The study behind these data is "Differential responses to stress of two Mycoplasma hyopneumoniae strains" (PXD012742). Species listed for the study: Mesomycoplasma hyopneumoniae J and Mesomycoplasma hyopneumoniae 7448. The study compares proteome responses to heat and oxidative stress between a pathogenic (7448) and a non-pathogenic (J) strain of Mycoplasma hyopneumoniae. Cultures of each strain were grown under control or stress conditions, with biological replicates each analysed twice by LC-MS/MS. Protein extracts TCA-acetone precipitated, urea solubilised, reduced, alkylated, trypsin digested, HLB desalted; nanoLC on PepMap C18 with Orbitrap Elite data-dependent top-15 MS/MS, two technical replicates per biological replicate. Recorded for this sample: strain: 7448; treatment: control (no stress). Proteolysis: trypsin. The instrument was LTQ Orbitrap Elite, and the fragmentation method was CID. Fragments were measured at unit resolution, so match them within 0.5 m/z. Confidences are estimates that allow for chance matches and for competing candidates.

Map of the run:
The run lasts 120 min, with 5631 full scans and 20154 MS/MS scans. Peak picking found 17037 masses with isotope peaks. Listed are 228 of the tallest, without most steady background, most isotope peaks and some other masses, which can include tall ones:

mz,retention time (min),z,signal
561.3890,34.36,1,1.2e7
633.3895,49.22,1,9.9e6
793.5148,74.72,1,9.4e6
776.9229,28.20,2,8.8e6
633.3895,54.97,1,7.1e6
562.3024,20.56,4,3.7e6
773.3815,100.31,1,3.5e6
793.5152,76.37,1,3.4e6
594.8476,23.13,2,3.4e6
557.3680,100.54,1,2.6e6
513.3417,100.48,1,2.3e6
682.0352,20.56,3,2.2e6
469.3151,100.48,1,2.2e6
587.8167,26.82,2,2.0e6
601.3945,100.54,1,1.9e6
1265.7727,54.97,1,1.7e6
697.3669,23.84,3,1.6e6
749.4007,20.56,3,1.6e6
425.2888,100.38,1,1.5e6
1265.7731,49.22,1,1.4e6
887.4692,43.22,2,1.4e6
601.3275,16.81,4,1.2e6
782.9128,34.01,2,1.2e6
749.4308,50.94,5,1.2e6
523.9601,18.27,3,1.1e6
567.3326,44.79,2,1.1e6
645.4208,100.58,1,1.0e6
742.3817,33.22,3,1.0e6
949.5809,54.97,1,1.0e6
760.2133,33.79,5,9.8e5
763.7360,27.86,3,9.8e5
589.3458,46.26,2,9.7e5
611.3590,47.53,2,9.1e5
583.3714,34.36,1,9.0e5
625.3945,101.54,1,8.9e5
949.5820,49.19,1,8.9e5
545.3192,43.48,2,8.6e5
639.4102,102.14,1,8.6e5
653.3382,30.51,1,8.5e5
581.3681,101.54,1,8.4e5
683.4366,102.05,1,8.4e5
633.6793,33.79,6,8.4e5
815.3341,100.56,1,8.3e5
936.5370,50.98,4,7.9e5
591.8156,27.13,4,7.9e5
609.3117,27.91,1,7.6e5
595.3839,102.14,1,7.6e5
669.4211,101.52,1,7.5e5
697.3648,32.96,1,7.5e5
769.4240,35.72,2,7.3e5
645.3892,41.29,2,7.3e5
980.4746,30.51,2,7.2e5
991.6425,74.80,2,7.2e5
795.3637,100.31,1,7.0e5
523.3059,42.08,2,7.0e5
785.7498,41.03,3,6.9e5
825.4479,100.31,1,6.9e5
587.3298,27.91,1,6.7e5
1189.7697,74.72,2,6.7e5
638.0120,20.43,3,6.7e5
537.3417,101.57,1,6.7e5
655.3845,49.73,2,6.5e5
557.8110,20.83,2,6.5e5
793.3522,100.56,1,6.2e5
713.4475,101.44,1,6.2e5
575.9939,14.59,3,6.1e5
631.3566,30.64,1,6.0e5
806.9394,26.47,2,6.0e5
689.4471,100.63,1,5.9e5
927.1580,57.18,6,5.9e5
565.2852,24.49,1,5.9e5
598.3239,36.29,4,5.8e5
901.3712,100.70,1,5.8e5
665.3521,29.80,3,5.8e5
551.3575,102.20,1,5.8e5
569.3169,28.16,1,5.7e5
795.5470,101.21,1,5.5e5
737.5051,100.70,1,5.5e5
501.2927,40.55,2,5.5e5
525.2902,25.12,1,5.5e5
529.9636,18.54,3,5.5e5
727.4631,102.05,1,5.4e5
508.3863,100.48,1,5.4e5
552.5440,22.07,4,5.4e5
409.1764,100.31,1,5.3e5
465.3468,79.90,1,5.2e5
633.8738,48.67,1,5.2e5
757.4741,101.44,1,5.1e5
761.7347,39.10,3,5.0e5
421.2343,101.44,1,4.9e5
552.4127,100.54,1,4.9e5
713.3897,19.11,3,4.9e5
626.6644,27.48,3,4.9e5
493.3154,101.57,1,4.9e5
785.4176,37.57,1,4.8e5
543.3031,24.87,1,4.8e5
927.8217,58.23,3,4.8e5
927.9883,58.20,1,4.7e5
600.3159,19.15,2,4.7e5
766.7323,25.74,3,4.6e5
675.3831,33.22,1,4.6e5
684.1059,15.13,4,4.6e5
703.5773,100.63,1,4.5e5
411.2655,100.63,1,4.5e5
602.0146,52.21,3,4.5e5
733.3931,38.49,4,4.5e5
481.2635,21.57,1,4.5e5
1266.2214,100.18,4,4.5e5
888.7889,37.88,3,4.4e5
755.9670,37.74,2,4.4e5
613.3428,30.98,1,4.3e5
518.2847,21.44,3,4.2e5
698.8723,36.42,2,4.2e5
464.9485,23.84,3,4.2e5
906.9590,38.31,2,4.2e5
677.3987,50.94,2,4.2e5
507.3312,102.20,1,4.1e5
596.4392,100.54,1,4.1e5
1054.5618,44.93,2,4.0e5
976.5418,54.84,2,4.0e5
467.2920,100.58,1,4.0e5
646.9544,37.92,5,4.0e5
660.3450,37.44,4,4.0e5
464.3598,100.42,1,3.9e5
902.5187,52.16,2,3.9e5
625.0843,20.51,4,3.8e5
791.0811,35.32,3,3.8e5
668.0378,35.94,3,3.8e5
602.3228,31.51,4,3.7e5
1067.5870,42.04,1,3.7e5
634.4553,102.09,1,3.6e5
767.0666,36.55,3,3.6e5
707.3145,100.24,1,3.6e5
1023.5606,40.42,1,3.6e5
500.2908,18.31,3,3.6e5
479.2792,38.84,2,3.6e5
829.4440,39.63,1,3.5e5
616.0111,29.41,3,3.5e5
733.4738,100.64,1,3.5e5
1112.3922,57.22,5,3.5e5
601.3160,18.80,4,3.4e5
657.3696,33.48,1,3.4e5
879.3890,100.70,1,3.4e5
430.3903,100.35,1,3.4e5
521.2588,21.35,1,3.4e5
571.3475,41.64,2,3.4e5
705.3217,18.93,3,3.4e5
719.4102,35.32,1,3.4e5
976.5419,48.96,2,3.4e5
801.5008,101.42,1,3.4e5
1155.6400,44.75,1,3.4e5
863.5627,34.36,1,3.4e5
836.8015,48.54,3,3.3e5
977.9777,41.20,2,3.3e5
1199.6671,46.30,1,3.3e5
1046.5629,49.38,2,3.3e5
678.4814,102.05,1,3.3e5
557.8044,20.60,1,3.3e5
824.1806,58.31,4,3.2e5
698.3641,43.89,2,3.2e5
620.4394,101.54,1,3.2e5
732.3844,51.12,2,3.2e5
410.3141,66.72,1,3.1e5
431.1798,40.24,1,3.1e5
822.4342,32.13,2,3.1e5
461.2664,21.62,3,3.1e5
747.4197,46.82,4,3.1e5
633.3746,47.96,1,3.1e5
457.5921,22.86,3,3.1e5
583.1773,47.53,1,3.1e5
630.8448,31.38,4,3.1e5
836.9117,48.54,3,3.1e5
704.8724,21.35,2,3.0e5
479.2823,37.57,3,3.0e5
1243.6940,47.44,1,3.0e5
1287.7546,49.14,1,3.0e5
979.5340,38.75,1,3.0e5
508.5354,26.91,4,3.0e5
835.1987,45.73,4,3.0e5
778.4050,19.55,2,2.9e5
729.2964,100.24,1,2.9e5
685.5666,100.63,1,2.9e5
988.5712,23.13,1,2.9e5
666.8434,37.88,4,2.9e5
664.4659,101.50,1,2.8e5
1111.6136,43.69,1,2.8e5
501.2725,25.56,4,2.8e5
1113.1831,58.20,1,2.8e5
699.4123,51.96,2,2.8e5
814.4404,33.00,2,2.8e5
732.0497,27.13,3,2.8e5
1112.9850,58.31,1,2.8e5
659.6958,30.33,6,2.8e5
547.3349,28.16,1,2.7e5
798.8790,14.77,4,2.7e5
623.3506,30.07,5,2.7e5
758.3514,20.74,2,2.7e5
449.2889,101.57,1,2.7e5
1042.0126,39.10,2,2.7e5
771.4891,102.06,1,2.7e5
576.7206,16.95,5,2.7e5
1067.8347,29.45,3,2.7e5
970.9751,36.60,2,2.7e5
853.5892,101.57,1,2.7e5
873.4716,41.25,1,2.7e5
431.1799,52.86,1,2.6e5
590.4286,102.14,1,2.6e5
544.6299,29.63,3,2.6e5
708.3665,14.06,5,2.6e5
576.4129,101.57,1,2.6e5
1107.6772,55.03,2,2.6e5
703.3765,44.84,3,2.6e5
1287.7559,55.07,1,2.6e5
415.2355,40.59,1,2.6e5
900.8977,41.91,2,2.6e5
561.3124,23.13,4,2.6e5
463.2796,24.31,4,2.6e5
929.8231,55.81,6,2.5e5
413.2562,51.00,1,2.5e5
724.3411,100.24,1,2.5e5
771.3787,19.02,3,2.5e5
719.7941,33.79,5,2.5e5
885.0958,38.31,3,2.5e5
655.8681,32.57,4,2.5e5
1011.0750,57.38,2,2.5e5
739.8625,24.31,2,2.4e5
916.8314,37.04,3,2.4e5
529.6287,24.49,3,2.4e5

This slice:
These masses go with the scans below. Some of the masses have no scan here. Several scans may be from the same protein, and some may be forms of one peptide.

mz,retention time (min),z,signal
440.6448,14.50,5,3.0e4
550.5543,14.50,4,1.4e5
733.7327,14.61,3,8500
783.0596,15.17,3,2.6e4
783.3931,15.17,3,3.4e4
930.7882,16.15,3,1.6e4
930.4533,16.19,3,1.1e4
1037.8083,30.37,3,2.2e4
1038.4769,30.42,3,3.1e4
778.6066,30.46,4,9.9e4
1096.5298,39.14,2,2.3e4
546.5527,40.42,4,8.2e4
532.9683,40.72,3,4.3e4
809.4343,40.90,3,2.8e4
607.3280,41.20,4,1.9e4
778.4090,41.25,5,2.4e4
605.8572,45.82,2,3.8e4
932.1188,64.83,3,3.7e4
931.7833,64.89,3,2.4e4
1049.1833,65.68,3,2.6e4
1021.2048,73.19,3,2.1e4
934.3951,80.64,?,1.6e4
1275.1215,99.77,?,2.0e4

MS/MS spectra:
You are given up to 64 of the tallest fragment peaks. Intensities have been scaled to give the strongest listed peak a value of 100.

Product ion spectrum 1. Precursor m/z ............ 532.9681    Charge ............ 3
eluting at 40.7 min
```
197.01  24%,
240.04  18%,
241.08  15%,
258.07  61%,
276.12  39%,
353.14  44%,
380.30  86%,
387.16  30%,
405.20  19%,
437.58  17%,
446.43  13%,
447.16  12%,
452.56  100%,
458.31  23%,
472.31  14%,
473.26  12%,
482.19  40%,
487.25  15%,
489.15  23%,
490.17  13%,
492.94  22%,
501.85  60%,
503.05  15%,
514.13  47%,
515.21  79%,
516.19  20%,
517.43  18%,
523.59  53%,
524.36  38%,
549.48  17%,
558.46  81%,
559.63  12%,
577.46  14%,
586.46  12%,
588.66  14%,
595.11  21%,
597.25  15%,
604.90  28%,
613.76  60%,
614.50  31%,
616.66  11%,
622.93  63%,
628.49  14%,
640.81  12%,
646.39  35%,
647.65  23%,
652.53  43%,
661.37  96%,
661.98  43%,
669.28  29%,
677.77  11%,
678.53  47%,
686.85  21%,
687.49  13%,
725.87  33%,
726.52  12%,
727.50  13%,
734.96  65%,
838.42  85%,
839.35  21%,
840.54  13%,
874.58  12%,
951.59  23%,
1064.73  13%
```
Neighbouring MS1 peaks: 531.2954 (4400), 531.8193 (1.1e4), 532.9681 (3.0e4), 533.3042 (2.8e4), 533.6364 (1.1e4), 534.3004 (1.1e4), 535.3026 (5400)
Potential peptides:
  (-17.03)-QIQELKDLLKEEK	99%
Ions assigned:
197.01,a2
276.12,y2
353.14,b3
380.30,y6^2+
387.16,y3-H2O
405.20,y3
437.58,y7^2+
482.19,b4
492.94,y8-H2O^2+
501.85,y8^2+
549.48,y9-H2O^2+
558.46,y9^2+
622.93,y10^2+
646.39,y5
652.53,b11-H2O^2+
661.37,b11^2+
686.85,y11^2+
725.87,b12^2+
838.42,b7
839.35,b7 iso1
874.58,y7
951.59,b8

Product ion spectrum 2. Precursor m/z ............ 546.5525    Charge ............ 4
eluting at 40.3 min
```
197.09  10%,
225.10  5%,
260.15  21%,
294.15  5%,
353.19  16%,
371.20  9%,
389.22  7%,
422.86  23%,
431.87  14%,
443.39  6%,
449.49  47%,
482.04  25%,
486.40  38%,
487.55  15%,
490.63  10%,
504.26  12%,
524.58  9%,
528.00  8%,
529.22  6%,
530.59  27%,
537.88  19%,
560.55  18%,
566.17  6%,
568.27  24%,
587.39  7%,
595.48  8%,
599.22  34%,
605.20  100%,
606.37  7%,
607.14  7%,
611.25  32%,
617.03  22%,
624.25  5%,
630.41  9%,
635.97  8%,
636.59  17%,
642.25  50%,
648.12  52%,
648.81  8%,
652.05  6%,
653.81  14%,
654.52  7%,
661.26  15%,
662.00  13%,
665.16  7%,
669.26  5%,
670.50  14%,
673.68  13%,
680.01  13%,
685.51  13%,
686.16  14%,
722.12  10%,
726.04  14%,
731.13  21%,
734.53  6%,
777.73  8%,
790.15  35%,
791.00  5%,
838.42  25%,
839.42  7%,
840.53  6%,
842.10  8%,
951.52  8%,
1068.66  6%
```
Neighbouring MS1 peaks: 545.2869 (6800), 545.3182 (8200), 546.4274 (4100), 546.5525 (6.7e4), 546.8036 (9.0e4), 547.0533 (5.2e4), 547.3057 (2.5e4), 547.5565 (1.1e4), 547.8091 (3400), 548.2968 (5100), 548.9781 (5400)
Relative to scan 1, the neutral mass is about 586.30 Da heavier. Recurring here: scan 1's b3, b7, b8, b11^2+ and b12^2+. Moved by the same mass, divided by the ion's charge: scan 1's y7^2+ to 731.13 (y12^2+ here).
Potential peptides:
  (-17.03)-QIQELKDLLKEEKTDELK	99%
Ions assigned:
197.09,a2
225.10,b2
260.15,y2
353.19,b3
371.20,y3-H2O
389.22,y3
431.87,y7^2+
449.49,y11^3+
504.26,y4
530.59,y13^3+
560.55,y9^2+
568.27,y14^3+
599.22,b15^3+
605.20,y5
606.37,y5 iso1
611.25,y15^3+
617.03,y10^2+
642.25,b16^3+
653.81,y16^3+
661.26,b11^2+
680.01,b17^3+
726.04,b12^2+
731.13,y12^2+
790.15,b13^2+
838.42,b7
839.42,b7 iso1
951.52,b8

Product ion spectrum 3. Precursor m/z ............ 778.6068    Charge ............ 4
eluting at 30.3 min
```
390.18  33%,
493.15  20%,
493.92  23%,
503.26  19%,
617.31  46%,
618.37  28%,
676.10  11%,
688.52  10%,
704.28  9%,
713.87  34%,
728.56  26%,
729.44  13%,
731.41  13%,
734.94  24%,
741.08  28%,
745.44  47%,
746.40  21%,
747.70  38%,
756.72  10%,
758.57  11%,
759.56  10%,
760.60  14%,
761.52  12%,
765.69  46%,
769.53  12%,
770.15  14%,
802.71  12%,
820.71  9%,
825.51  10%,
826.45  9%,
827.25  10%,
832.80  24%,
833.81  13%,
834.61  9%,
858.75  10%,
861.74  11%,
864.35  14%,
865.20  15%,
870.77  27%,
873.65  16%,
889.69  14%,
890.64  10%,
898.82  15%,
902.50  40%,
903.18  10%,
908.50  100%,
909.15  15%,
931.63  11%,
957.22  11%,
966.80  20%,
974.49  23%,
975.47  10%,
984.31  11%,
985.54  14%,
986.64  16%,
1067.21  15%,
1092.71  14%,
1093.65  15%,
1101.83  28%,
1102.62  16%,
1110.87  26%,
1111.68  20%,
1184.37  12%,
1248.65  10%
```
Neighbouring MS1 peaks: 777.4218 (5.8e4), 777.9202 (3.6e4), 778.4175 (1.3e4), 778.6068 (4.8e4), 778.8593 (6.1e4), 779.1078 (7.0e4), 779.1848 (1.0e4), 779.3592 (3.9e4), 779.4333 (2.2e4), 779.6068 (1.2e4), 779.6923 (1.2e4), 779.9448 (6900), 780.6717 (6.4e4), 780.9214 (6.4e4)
Potential peptides:
  ENISKDFDYGFENEKDSNSFQNISQR	99%
Ions assigned:
390.18,y3
503.26,y4
617.31,y5
745.44,y6
746.40,y6 iso1
909.15,b15^2+
966.80,b16^2+
1067.21,b18^2+
1093.65,y9
1184.37,b20^2+

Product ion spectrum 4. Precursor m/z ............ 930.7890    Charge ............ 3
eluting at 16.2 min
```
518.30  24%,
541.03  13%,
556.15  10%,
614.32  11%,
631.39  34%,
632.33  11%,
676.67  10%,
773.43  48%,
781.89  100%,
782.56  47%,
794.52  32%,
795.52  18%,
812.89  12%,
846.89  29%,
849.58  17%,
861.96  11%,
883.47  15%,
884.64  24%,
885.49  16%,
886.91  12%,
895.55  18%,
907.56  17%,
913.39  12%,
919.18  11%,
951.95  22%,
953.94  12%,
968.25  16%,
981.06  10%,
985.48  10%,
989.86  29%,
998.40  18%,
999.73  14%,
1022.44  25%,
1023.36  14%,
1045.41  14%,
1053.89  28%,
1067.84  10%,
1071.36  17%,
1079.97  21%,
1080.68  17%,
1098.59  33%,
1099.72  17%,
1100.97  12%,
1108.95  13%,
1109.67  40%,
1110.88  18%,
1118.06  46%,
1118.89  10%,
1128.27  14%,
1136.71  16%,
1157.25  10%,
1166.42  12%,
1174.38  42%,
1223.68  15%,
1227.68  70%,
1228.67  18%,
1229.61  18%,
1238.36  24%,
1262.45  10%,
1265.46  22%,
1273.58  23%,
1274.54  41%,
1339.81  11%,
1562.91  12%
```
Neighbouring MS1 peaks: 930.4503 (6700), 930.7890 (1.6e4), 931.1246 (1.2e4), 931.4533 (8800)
Potential peptides:
  NEAQIQKASQEPNQNSDLYIQNEK with an M+1 precursor	95%
Ions assigned:
518.30,y4
614.32,y5-NH3 or b11^2+
631.39,y5
632.33,y5 iso1
781.89,y13^2+
794.52,y6
795.52,y6 iso1
883.47,b8
884.64,b16^2+
907.56,y7
953.94,y16^2+
998.40,b18^2+
1022.44,y8
1023.36,y8 iso1
1053.89,y18^2+
1079.97,b19^2+
1098.59,b10
1099.72,b10 iso1
1109.67,y9
1136.71,b20^2+
1174.38,y20^2+
1223.68,y10
1227.68,b11
1228.67,b11 iso1
1238.36,y21^2+
1273.58,y22^2+
1562.91,y13

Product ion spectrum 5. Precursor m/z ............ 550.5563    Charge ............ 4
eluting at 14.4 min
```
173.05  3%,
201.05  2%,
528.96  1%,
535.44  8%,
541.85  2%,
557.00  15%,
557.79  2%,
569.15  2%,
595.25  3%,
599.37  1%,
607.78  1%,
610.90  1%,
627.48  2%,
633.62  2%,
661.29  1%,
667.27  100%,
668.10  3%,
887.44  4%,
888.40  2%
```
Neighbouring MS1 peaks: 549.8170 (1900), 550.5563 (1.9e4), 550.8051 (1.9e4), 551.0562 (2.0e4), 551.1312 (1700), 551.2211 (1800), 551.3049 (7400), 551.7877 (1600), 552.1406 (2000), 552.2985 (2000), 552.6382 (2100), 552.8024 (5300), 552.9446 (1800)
Potential peptides:
  SITDQGEKIDPKQKELLEK	90%
Ions assigned:
173.05,a2
201.05,b2
535.44,b10-H2O^2+
557.00,y9^2+
595.25,y15^3+
667.27,y17^3+
887.44,y7
888.40,y7 iso1

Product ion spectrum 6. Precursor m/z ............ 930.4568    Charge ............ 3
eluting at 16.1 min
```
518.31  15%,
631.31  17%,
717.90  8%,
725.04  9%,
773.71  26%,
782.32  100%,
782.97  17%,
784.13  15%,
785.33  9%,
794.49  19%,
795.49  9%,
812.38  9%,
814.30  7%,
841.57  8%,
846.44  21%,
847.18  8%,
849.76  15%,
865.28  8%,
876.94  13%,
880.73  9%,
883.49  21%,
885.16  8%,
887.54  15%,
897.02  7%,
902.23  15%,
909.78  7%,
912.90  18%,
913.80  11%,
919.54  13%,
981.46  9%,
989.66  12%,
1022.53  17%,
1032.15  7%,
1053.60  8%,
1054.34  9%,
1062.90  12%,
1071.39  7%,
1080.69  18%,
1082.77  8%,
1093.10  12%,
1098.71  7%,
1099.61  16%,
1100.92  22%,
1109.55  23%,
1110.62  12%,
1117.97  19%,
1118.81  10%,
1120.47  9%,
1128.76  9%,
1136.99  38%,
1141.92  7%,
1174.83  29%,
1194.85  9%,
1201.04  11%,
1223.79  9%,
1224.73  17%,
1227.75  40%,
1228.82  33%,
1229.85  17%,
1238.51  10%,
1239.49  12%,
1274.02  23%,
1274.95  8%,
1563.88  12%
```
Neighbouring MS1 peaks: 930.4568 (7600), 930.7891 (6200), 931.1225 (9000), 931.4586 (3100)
Potential peptides:
  NEAQIQKASQEPNQNSDLYIQNEK	99%
Ions assigned:
518.31,y4
631.31,y5
782.32,y13^2+
794.49,y6 or b7-H2O
812.38,b7
846.44,y14^2+
849.76,y22^3+
883.49,b8
989.66,y17^2+ or b18-H2O^2+
1022.53,y8
1053.60,y18^2+
1098.71,b10
1109.55,y9
1110.62,y9 iso1
1136.99,b20^2+
1227.75,b11
1228.82,b11 iso1

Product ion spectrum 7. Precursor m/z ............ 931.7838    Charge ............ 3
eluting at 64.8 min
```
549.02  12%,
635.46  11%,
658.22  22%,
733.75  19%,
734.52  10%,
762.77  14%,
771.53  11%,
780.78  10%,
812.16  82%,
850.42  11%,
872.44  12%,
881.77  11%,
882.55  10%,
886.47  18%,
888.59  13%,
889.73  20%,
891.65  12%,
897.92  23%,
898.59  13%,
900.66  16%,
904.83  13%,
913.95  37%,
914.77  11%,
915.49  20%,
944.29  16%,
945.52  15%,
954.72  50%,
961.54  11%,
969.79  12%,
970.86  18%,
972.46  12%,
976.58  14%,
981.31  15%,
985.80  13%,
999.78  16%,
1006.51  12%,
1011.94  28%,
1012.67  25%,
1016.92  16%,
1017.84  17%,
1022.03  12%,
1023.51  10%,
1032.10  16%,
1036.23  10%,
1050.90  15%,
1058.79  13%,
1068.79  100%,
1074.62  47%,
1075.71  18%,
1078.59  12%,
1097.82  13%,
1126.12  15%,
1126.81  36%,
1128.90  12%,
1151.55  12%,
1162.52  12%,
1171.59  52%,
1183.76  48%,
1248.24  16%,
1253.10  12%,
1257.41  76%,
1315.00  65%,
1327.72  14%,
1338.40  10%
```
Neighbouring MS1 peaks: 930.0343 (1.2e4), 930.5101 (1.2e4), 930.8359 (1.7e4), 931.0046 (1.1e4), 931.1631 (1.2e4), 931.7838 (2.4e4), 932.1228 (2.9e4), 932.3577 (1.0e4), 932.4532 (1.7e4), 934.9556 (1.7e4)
Potential peptides:
  NFKLDDDLLKYTGVGDIDIDDFDF	99%
Ions assigned:
658.22,y5
762.77,b13^2+
771.53,y6
812.16,b14^2+
886.47,y7
954.72,b17^2+
961.54,b8
1068.79,b19^2+
1074.62,b9
1075.71,b9 iso1
1126.12,b20^2+
1171.59,y10
1183.76,b21^2+
1257.41,b22^2+
1315.00,b23^2+
1327.72,y12

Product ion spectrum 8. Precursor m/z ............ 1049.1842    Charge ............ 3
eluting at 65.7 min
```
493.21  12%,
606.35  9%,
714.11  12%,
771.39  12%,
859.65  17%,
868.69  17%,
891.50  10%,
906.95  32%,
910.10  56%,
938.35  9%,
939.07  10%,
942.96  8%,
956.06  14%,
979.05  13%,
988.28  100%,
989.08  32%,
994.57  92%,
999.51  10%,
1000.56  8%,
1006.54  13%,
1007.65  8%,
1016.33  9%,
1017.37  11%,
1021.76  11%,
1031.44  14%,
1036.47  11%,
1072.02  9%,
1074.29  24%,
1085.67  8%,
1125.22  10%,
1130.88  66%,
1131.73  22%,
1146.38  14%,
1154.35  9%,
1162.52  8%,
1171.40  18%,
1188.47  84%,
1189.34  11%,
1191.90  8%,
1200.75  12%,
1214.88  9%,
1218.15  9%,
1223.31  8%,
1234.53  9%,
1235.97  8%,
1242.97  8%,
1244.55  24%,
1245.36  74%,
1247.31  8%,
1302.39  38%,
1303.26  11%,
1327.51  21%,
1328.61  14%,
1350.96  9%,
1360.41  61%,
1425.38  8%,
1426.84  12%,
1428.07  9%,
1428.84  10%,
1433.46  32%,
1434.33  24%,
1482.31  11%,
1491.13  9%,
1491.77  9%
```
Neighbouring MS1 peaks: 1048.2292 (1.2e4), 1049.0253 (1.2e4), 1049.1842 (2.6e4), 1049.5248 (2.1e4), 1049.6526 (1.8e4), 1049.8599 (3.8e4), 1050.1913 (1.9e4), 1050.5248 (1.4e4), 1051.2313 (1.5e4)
Against scan 7, this peptide measures about 352.20 Da heavier. Recurring here: scan 7's y6, y10 and y12. Moved by the same mass, divided by the ion's charge: that scan's b9 to 1426.84 (b12 here), b14^2+ to 988.28 (b17^2+ here), b17^2+ to 1130.88 (b20^2+ here), b19^2+ to 1244.55 (b22^2+ here), b20^2+ to 1302.39 (b23^2+ here).
Potential peptides:
  (-17.03)-QIKNFKLDDDLLKYTGVGDIDIDDFDF	99%
Ions assigned:
714.11,b12^2+
771.39,y6
859.65,b14^2+
868.69,b23^3+
906.95,b24^3+
910.10,b15^2+
956.06,b25^3+
979.05,b17-H2O^2+
988.28,b17^2+
994.57,b26^3+
999.51,y8
1031.44,y18^2+
1074.29,b19^2+
1085.67,b9
1130.88,b20^2+
1146.38,y20^2+
1171.40,y10
1188.47,b21^2+
1200.75,b10
1244.55,b22^2+
1302.39,b23^2+
1327.51,y12
1328.61,y12 iso1
1426.84,b12
1433.46,b25^2+
1491.13,b26^2+

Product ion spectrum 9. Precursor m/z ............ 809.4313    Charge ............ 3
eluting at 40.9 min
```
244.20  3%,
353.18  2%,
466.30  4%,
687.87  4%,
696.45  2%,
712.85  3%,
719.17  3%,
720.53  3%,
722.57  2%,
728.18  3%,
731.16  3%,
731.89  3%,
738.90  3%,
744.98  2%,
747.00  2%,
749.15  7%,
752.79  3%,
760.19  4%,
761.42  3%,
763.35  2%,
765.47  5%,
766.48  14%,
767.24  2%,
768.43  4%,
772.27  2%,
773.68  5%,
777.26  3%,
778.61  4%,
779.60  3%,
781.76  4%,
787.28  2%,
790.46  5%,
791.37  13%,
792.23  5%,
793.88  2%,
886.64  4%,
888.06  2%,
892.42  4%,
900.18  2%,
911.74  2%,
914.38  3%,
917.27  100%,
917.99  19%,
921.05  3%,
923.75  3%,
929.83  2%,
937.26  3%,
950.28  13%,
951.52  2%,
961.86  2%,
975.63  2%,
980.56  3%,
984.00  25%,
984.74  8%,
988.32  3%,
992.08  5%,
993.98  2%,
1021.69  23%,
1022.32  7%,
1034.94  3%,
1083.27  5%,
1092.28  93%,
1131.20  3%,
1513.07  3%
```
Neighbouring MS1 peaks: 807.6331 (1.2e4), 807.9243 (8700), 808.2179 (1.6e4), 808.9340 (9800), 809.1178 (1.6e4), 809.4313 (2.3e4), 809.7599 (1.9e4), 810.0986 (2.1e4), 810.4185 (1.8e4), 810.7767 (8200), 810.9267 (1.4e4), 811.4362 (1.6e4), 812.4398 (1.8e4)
Potential peptides:
  AEGLINQLEKSITDQGEKIDPK	60%
Ions assigned:
244.20,y2
353.18,b4-H2O
466.30,b5-H2O
768.43,y7-H2O
950.28,b9-H2O
1092.28,b20^2+

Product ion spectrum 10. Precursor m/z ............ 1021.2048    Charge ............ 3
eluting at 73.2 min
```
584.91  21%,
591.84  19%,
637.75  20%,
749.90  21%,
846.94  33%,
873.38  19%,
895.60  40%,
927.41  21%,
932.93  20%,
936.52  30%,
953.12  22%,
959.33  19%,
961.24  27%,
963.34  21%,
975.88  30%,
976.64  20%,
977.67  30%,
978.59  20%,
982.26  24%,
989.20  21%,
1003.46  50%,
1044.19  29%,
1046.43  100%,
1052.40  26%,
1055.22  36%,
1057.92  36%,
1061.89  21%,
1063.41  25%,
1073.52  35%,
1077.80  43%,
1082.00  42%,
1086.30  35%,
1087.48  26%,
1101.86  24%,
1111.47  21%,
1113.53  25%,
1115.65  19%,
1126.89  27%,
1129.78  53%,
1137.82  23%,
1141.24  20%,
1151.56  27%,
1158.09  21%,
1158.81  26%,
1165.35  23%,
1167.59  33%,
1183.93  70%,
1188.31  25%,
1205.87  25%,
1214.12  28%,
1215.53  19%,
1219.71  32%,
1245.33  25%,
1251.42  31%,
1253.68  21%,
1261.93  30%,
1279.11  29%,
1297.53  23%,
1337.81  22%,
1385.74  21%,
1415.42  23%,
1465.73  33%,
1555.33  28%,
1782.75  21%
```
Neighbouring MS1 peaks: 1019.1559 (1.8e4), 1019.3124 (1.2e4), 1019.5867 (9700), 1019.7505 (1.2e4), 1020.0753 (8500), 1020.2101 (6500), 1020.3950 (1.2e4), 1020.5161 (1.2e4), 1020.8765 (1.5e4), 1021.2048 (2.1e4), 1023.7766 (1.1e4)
Potential peptides: unidentified

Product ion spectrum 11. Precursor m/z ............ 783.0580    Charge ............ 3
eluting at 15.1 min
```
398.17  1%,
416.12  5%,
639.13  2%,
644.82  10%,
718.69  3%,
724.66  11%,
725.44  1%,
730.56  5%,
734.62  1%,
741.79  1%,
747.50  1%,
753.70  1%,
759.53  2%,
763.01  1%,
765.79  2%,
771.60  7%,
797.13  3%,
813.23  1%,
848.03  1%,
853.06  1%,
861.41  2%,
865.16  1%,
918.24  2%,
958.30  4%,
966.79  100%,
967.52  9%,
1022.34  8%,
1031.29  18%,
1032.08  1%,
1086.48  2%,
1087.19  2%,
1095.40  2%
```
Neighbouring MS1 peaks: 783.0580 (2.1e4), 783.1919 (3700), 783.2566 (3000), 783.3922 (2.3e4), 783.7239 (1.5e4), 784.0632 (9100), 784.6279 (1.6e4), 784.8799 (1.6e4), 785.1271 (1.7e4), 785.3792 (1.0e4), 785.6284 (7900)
Potential peptides:
  ASQEPNQNSDLYIQNEKQIK	90%
Ions assigned:
416.12,b4
644.82,y16^3+
724.66,y18-H2O^3+
759.53,y6
797.13,y13^2+
918.24,y15^2+
966.79,y16^2+
1031.29,y17^2+

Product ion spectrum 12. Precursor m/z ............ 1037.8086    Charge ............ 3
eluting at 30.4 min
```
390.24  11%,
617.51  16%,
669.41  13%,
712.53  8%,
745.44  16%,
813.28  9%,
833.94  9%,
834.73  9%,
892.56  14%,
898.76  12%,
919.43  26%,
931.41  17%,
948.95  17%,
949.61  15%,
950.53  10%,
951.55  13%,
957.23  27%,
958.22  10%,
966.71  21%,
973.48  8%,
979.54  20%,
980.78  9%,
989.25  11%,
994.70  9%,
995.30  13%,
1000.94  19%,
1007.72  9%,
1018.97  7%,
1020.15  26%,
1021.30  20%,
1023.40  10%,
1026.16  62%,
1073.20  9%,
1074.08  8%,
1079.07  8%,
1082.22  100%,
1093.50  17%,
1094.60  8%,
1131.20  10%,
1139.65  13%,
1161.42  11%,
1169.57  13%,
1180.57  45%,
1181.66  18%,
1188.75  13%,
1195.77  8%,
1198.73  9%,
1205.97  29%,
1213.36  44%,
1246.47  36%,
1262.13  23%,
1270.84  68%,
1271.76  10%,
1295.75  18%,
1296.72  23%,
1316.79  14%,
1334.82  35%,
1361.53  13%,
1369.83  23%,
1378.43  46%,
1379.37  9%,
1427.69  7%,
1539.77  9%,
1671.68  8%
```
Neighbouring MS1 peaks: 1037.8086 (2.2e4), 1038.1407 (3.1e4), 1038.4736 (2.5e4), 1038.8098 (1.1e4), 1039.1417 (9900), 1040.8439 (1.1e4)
The same neutral mass as scan 3, in a different charge state and at about the same time. Shared peaks include scan 3's b16^2+, y3, y6 and y9.
Potential peptides:
  ENISKDFDYGFENEKDSNSFQNISQR	99%
Ions assigned:
390.24,y3
669.41,b6-H2O
712.53,y12^2+
745.44,y6
833.94,y14^2+
892.56,y7
898.76,y15^2+
919.43,y23^3+
931.41,b8-H2O
966.71,b16^2+
979.54,y8
1000.94,y17^2+ or b17-H2O^2+
1073.20,y18-H2O^2+
1082.22,y18^2+
1093.50,y9
1094.60,y9 iso1
1139.65,y19^2+
1169.57,b10
1180.57,y10
1181.66,y10 iso1
1213.36,y20^2+
1270.84,y21^2+
1295.75,y11
1334.82,y22^2+
1361.53,b23^2+
1378.43,y23^2+
1427.69,b12-H2O
1671.68,b14-NH3

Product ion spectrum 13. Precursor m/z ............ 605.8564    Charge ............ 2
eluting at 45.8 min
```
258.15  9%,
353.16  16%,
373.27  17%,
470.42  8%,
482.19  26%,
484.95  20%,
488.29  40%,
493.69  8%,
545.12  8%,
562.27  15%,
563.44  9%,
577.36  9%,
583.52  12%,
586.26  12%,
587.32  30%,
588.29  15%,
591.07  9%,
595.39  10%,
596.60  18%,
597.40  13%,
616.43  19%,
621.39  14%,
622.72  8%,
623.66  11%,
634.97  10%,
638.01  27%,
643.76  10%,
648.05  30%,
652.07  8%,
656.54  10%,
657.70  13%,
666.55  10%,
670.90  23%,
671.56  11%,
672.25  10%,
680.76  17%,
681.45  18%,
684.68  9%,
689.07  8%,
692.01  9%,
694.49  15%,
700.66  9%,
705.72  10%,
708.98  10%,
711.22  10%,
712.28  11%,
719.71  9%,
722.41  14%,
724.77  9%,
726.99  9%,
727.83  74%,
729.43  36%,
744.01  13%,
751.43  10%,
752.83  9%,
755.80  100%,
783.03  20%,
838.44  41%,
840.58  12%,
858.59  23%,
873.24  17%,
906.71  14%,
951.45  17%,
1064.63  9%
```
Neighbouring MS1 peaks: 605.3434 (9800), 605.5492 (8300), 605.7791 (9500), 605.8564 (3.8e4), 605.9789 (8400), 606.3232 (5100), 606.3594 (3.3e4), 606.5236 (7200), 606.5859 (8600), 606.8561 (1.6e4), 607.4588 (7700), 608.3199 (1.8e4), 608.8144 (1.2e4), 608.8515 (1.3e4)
Compared with scan 1, this peptide measures about 386.18 Da lighter. Shared peaks include that scan's b3, b4, b7 and b8. Moved by the same mass, divided by the ion's charge: scan 1's y7 to 488.29 (y4 here), y11^2+ to 493.69 (y8^2+ here).
Potential peptides:
  (-17.03)-QIQELKDLLK	99%
Ions assigned:
353.16,b3
373.27,y3
482.19,b4
488.29,y4
493.69,y8^2+
577.36,b5-H2O
595.39,b5
616.43,y5
729.43,y6
838.44,b7
858.59,y7
951.45,b8
1064.63,b9

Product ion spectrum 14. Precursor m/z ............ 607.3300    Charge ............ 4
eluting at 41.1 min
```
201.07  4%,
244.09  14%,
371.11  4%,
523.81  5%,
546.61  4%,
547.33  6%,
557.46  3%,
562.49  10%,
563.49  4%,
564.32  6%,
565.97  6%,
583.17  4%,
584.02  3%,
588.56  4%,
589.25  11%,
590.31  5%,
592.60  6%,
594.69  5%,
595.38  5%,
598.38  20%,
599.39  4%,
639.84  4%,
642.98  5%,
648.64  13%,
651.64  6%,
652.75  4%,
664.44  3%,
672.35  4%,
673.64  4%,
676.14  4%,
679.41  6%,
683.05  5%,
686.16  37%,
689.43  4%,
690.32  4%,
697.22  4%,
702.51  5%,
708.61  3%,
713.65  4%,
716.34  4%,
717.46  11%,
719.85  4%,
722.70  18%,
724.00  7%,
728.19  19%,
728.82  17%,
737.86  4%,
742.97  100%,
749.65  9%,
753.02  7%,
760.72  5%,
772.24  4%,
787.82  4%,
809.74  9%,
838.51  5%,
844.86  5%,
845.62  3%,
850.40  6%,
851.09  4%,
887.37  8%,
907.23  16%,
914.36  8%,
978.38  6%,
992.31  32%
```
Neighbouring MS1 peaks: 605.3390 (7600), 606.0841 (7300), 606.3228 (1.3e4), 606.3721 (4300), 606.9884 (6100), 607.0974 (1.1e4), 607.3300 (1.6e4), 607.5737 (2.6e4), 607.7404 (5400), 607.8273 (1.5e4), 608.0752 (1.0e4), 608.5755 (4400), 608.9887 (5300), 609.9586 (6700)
Potential peptides:
  AEGLINQLEKSITDQGEKIDPK	98%
Ions assigned:
201.07,b2
244.09,y2
371.11,b4
598.38,b6
599.39,b6 iso1
648.64,y17^3+ or b12^2+
686.16,y18^3+
742.97,y20^3+
851.09,y15^2+
914.36,y8

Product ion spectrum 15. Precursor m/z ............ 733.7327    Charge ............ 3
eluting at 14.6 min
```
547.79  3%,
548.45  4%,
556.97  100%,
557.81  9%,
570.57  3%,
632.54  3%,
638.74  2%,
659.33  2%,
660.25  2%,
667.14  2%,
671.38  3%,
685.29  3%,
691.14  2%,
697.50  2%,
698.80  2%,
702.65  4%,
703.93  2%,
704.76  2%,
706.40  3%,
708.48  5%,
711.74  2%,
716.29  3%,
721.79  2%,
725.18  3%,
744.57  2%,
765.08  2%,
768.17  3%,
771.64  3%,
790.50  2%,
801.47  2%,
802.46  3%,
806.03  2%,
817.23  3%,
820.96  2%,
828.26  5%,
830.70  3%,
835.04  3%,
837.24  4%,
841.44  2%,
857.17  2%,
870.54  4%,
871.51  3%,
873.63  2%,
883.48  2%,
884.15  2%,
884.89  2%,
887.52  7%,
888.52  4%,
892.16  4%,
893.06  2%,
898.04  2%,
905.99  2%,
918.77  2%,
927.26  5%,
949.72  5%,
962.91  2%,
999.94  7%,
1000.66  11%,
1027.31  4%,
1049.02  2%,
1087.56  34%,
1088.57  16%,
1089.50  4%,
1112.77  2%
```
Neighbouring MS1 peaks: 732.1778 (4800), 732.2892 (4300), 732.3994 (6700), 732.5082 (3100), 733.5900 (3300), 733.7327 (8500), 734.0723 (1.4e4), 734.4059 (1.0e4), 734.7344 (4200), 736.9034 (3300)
Potential peptides:
  SITDQGEKIDPKQKELLEK	99%
Ions assigned:
556.97,y9^2+
887.52,y7
888.52,y7 iso1
1087.56,b10
1088.57,b10 iso1

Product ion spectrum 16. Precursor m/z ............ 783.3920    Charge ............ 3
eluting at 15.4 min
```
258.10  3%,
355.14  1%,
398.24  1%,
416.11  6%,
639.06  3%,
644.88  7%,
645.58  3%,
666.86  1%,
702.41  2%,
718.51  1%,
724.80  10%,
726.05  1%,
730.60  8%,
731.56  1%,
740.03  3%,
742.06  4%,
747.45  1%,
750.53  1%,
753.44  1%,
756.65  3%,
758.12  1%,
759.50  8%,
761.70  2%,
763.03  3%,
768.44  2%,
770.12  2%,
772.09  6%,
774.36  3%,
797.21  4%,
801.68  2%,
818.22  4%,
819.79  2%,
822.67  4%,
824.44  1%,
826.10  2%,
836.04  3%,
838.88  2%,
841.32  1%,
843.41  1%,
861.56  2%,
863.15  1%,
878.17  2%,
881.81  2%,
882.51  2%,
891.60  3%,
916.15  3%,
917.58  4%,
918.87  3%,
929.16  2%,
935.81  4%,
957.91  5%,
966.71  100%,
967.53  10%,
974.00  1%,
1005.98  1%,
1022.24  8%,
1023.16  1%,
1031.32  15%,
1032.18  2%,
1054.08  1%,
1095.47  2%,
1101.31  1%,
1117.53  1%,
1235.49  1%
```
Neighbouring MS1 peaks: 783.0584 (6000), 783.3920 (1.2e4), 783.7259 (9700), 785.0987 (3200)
Potential peptides:
  ASQEPNQN(+0.98)SDLYIQNEKQIK	40%
  ASQEPNQNSDLYIQNEKQIK with an M+1 precursor	15%
  ASQEPN(+0.98)QNSDLYIQNEKQIK	15%
  ASQEPNQ(+0.98)NSDLYIQNEKQIK	10%
Ions assigned, taking the likeliest candidate:
416.11,b4
645.58,y5
724.80,y18-H2O^3+
740.03,y12^2+
759.50,y6
966.71,y16^2+
1031.32,y17^2+

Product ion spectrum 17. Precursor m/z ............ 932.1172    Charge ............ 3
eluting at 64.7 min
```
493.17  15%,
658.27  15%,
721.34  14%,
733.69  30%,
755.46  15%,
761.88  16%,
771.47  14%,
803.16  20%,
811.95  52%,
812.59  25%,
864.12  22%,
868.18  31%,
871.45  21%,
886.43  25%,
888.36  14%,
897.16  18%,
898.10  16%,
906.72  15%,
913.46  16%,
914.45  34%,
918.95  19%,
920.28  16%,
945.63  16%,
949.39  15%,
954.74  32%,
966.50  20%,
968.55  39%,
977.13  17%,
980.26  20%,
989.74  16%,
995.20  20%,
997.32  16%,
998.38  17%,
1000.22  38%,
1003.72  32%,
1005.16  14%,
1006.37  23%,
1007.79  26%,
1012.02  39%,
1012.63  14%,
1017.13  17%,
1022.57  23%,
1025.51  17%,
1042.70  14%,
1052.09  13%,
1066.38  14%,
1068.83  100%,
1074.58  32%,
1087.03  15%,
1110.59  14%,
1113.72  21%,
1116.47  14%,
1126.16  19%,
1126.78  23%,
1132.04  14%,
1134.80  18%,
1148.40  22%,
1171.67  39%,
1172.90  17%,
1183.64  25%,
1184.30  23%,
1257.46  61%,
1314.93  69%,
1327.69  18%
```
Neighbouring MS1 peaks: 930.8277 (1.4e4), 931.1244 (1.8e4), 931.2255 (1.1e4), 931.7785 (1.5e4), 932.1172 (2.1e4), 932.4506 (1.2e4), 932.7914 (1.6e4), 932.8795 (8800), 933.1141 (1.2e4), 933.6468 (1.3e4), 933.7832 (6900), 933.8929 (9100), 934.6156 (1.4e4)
Potential peptides:
  NFKLDDDLLKYTGVGDIDIDDFDF with an M+1 precursor	99%
Ions assigned:
658.27,y5
771.47,y6
803.16,b14-H2O^2+
811.95,b14^2+
886.43,y7
954.74,b17^2+
1012.02,b18^2+
1068.83,b19^2+
1074.58,b9
1126.16,b20^2+
1171.67,y10
1183.64,b21^2+
1257.46,b22^2+
1314.93,b23^2+
1327.69,y12

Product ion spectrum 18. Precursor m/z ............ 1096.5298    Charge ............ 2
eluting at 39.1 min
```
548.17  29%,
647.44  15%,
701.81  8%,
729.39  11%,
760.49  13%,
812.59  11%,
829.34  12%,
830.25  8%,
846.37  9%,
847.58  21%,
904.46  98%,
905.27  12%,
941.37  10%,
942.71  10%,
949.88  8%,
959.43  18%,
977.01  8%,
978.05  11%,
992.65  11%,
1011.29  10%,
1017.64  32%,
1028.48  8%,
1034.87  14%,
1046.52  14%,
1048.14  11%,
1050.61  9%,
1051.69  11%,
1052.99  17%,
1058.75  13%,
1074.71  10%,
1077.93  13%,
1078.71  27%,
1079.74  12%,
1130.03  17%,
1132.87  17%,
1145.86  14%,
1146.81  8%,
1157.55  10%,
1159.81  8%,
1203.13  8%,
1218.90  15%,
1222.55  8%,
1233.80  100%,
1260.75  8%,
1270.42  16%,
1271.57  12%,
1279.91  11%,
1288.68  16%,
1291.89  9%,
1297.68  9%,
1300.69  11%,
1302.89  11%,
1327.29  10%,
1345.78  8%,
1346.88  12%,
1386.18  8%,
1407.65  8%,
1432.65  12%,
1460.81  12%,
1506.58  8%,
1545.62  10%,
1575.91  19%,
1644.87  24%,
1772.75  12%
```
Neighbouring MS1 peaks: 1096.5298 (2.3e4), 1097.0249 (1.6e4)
Potential peptides:
  TEDAEADNISEIGSIVGATGSR	99%
Ions assigned:
647.44,y7
760.49,y8
829.34,b8-NH3
830.25,b8-NH3 iso1
846.37,b8
847.58,y9
904.46,y10
905.27,y10 iso1
941.37,b9-H2O
959.43,b9
1017.64,y11
1028.48,b10-H2O
1046.52,b10
1157.55,b11-H2O
1233.80,y13
1260.75,a12
1288.68,b12
1345.78,b13
1346.88,y14
1432.65,b14
1460.81,y15
1575.91,y16
1644.87,b16

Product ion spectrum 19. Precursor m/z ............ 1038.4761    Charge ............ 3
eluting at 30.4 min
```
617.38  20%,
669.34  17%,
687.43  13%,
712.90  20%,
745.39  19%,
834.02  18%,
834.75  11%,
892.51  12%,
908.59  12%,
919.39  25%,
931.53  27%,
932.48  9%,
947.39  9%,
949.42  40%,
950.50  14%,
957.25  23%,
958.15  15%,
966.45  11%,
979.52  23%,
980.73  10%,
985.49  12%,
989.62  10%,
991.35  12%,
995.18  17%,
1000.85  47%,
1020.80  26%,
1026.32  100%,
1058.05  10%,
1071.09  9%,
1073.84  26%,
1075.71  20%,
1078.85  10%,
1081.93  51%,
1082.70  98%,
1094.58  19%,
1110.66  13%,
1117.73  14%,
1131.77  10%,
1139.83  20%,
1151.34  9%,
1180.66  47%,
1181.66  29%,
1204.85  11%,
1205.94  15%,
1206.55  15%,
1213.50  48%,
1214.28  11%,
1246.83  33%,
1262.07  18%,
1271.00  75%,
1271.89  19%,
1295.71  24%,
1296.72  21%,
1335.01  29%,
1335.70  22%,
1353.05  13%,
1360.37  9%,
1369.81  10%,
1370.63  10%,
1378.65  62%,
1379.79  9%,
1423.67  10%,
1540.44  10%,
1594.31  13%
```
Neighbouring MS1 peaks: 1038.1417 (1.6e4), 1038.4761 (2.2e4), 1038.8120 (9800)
Potential peptides:
  ENISKDFDYGFENEKDSN(+0.98)SFQNISQR with an M+1 precursor	80%
  ENISKDFDYGFEN(+0.98)EKDSNSFQNISQR with an M+1 precursor	10%
Ions assigned, taking the likeliest candidate:
617.38,y5
669.34,b6-H2O
687.43,b6
712.90,y12^2+
745.39,y6
834.75,y14^2+
892.51,y7
949.42,b8
950.50,b8 iso1
966.45,b16^2+
979.52,y8
1000.85,y17^2+
1082.70,y18^2+
1094.58,y9
1213.50,y20^2+
1271.00,y21^2+
1378.65,y23^2+

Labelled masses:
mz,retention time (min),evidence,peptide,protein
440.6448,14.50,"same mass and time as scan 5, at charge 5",SITDQGEKIDPKQKELLEK,dnaK
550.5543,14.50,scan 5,SITDQGEKIDPKQKELLEK,dnaK
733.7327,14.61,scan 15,SITDQGEKIDPKQKELLEK,dnaK
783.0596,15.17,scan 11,ASQEPNQNSDLYIQNEKQIK,nusA
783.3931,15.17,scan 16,ASQEPNQN(+0.98)SDLYIQNEKQIK (only a guess),"nusA, if the peptide is right"
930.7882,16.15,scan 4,NEAQIQKASQEPNQNSDLYIQNEK with an M+1 precursor,nusA
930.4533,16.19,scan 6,NEAQIQKASQEPNQNSDLYIQNEK,nusA
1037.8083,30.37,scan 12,ENISKDFDYGFENEKDSNSFQNISQR,nusA
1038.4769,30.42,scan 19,ENISKDFDYGFENEKDSN(+0.98)SFQNISQR with an M+1 precursor (uncertain),nusA
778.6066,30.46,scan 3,ENISKDFDYGFENEKDSNSFQNISQR,nusA
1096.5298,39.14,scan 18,TEDAEADNISEIGSIVGATGSR,nusA
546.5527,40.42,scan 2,(-17.03)-QIQELKDLLKEEKTDELK,dnaK
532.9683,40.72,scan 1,(-17.03)-QIQELKDLLKEEK,dnaK
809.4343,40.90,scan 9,AEGLINQLEKSITDQGEKIDPK (uncertain),"dnaK, if the peptide is right"
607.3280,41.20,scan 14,AEGLINQLEKSITDQGEKIDPK,dnaK
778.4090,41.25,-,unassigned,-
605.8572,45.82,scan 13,(-17.03)-QIQELKDLLK,dnaK
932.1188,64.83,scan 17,NFKLDDDLLKYTGVGDIDIDDFDF with an M+1 precursor,nusA
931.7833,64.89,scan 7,NFKLDDDLLKYTGVGDIDIDDFDF,nusA
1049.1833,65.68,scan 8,(-17.03)-QIKNFKLDDDLLKYTGVGDIDIDDFDF,nusA
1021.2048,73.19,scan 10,unassigned,-
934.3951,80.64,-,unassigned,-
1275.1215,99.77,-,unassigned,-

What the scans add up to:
- Scans 1, 2, 5, 13, 14 and 15: 5 peptides of Chaperone protein DnaK (dnaK, Q4A8U5). These scans cover residues 511-557 of its 600 residues. Scan 9 may belong here too.
- Scans 3, 4, 6, 7, 8, 11, 12, 17, 18 and 19: 6 peptides of Transcription termination/antitermination protein NusA (nusA, Q4A7E0). These scans cover residues 268-289, 492-517 and 564-614 of its 614 residues. Scan 16 may belong here too.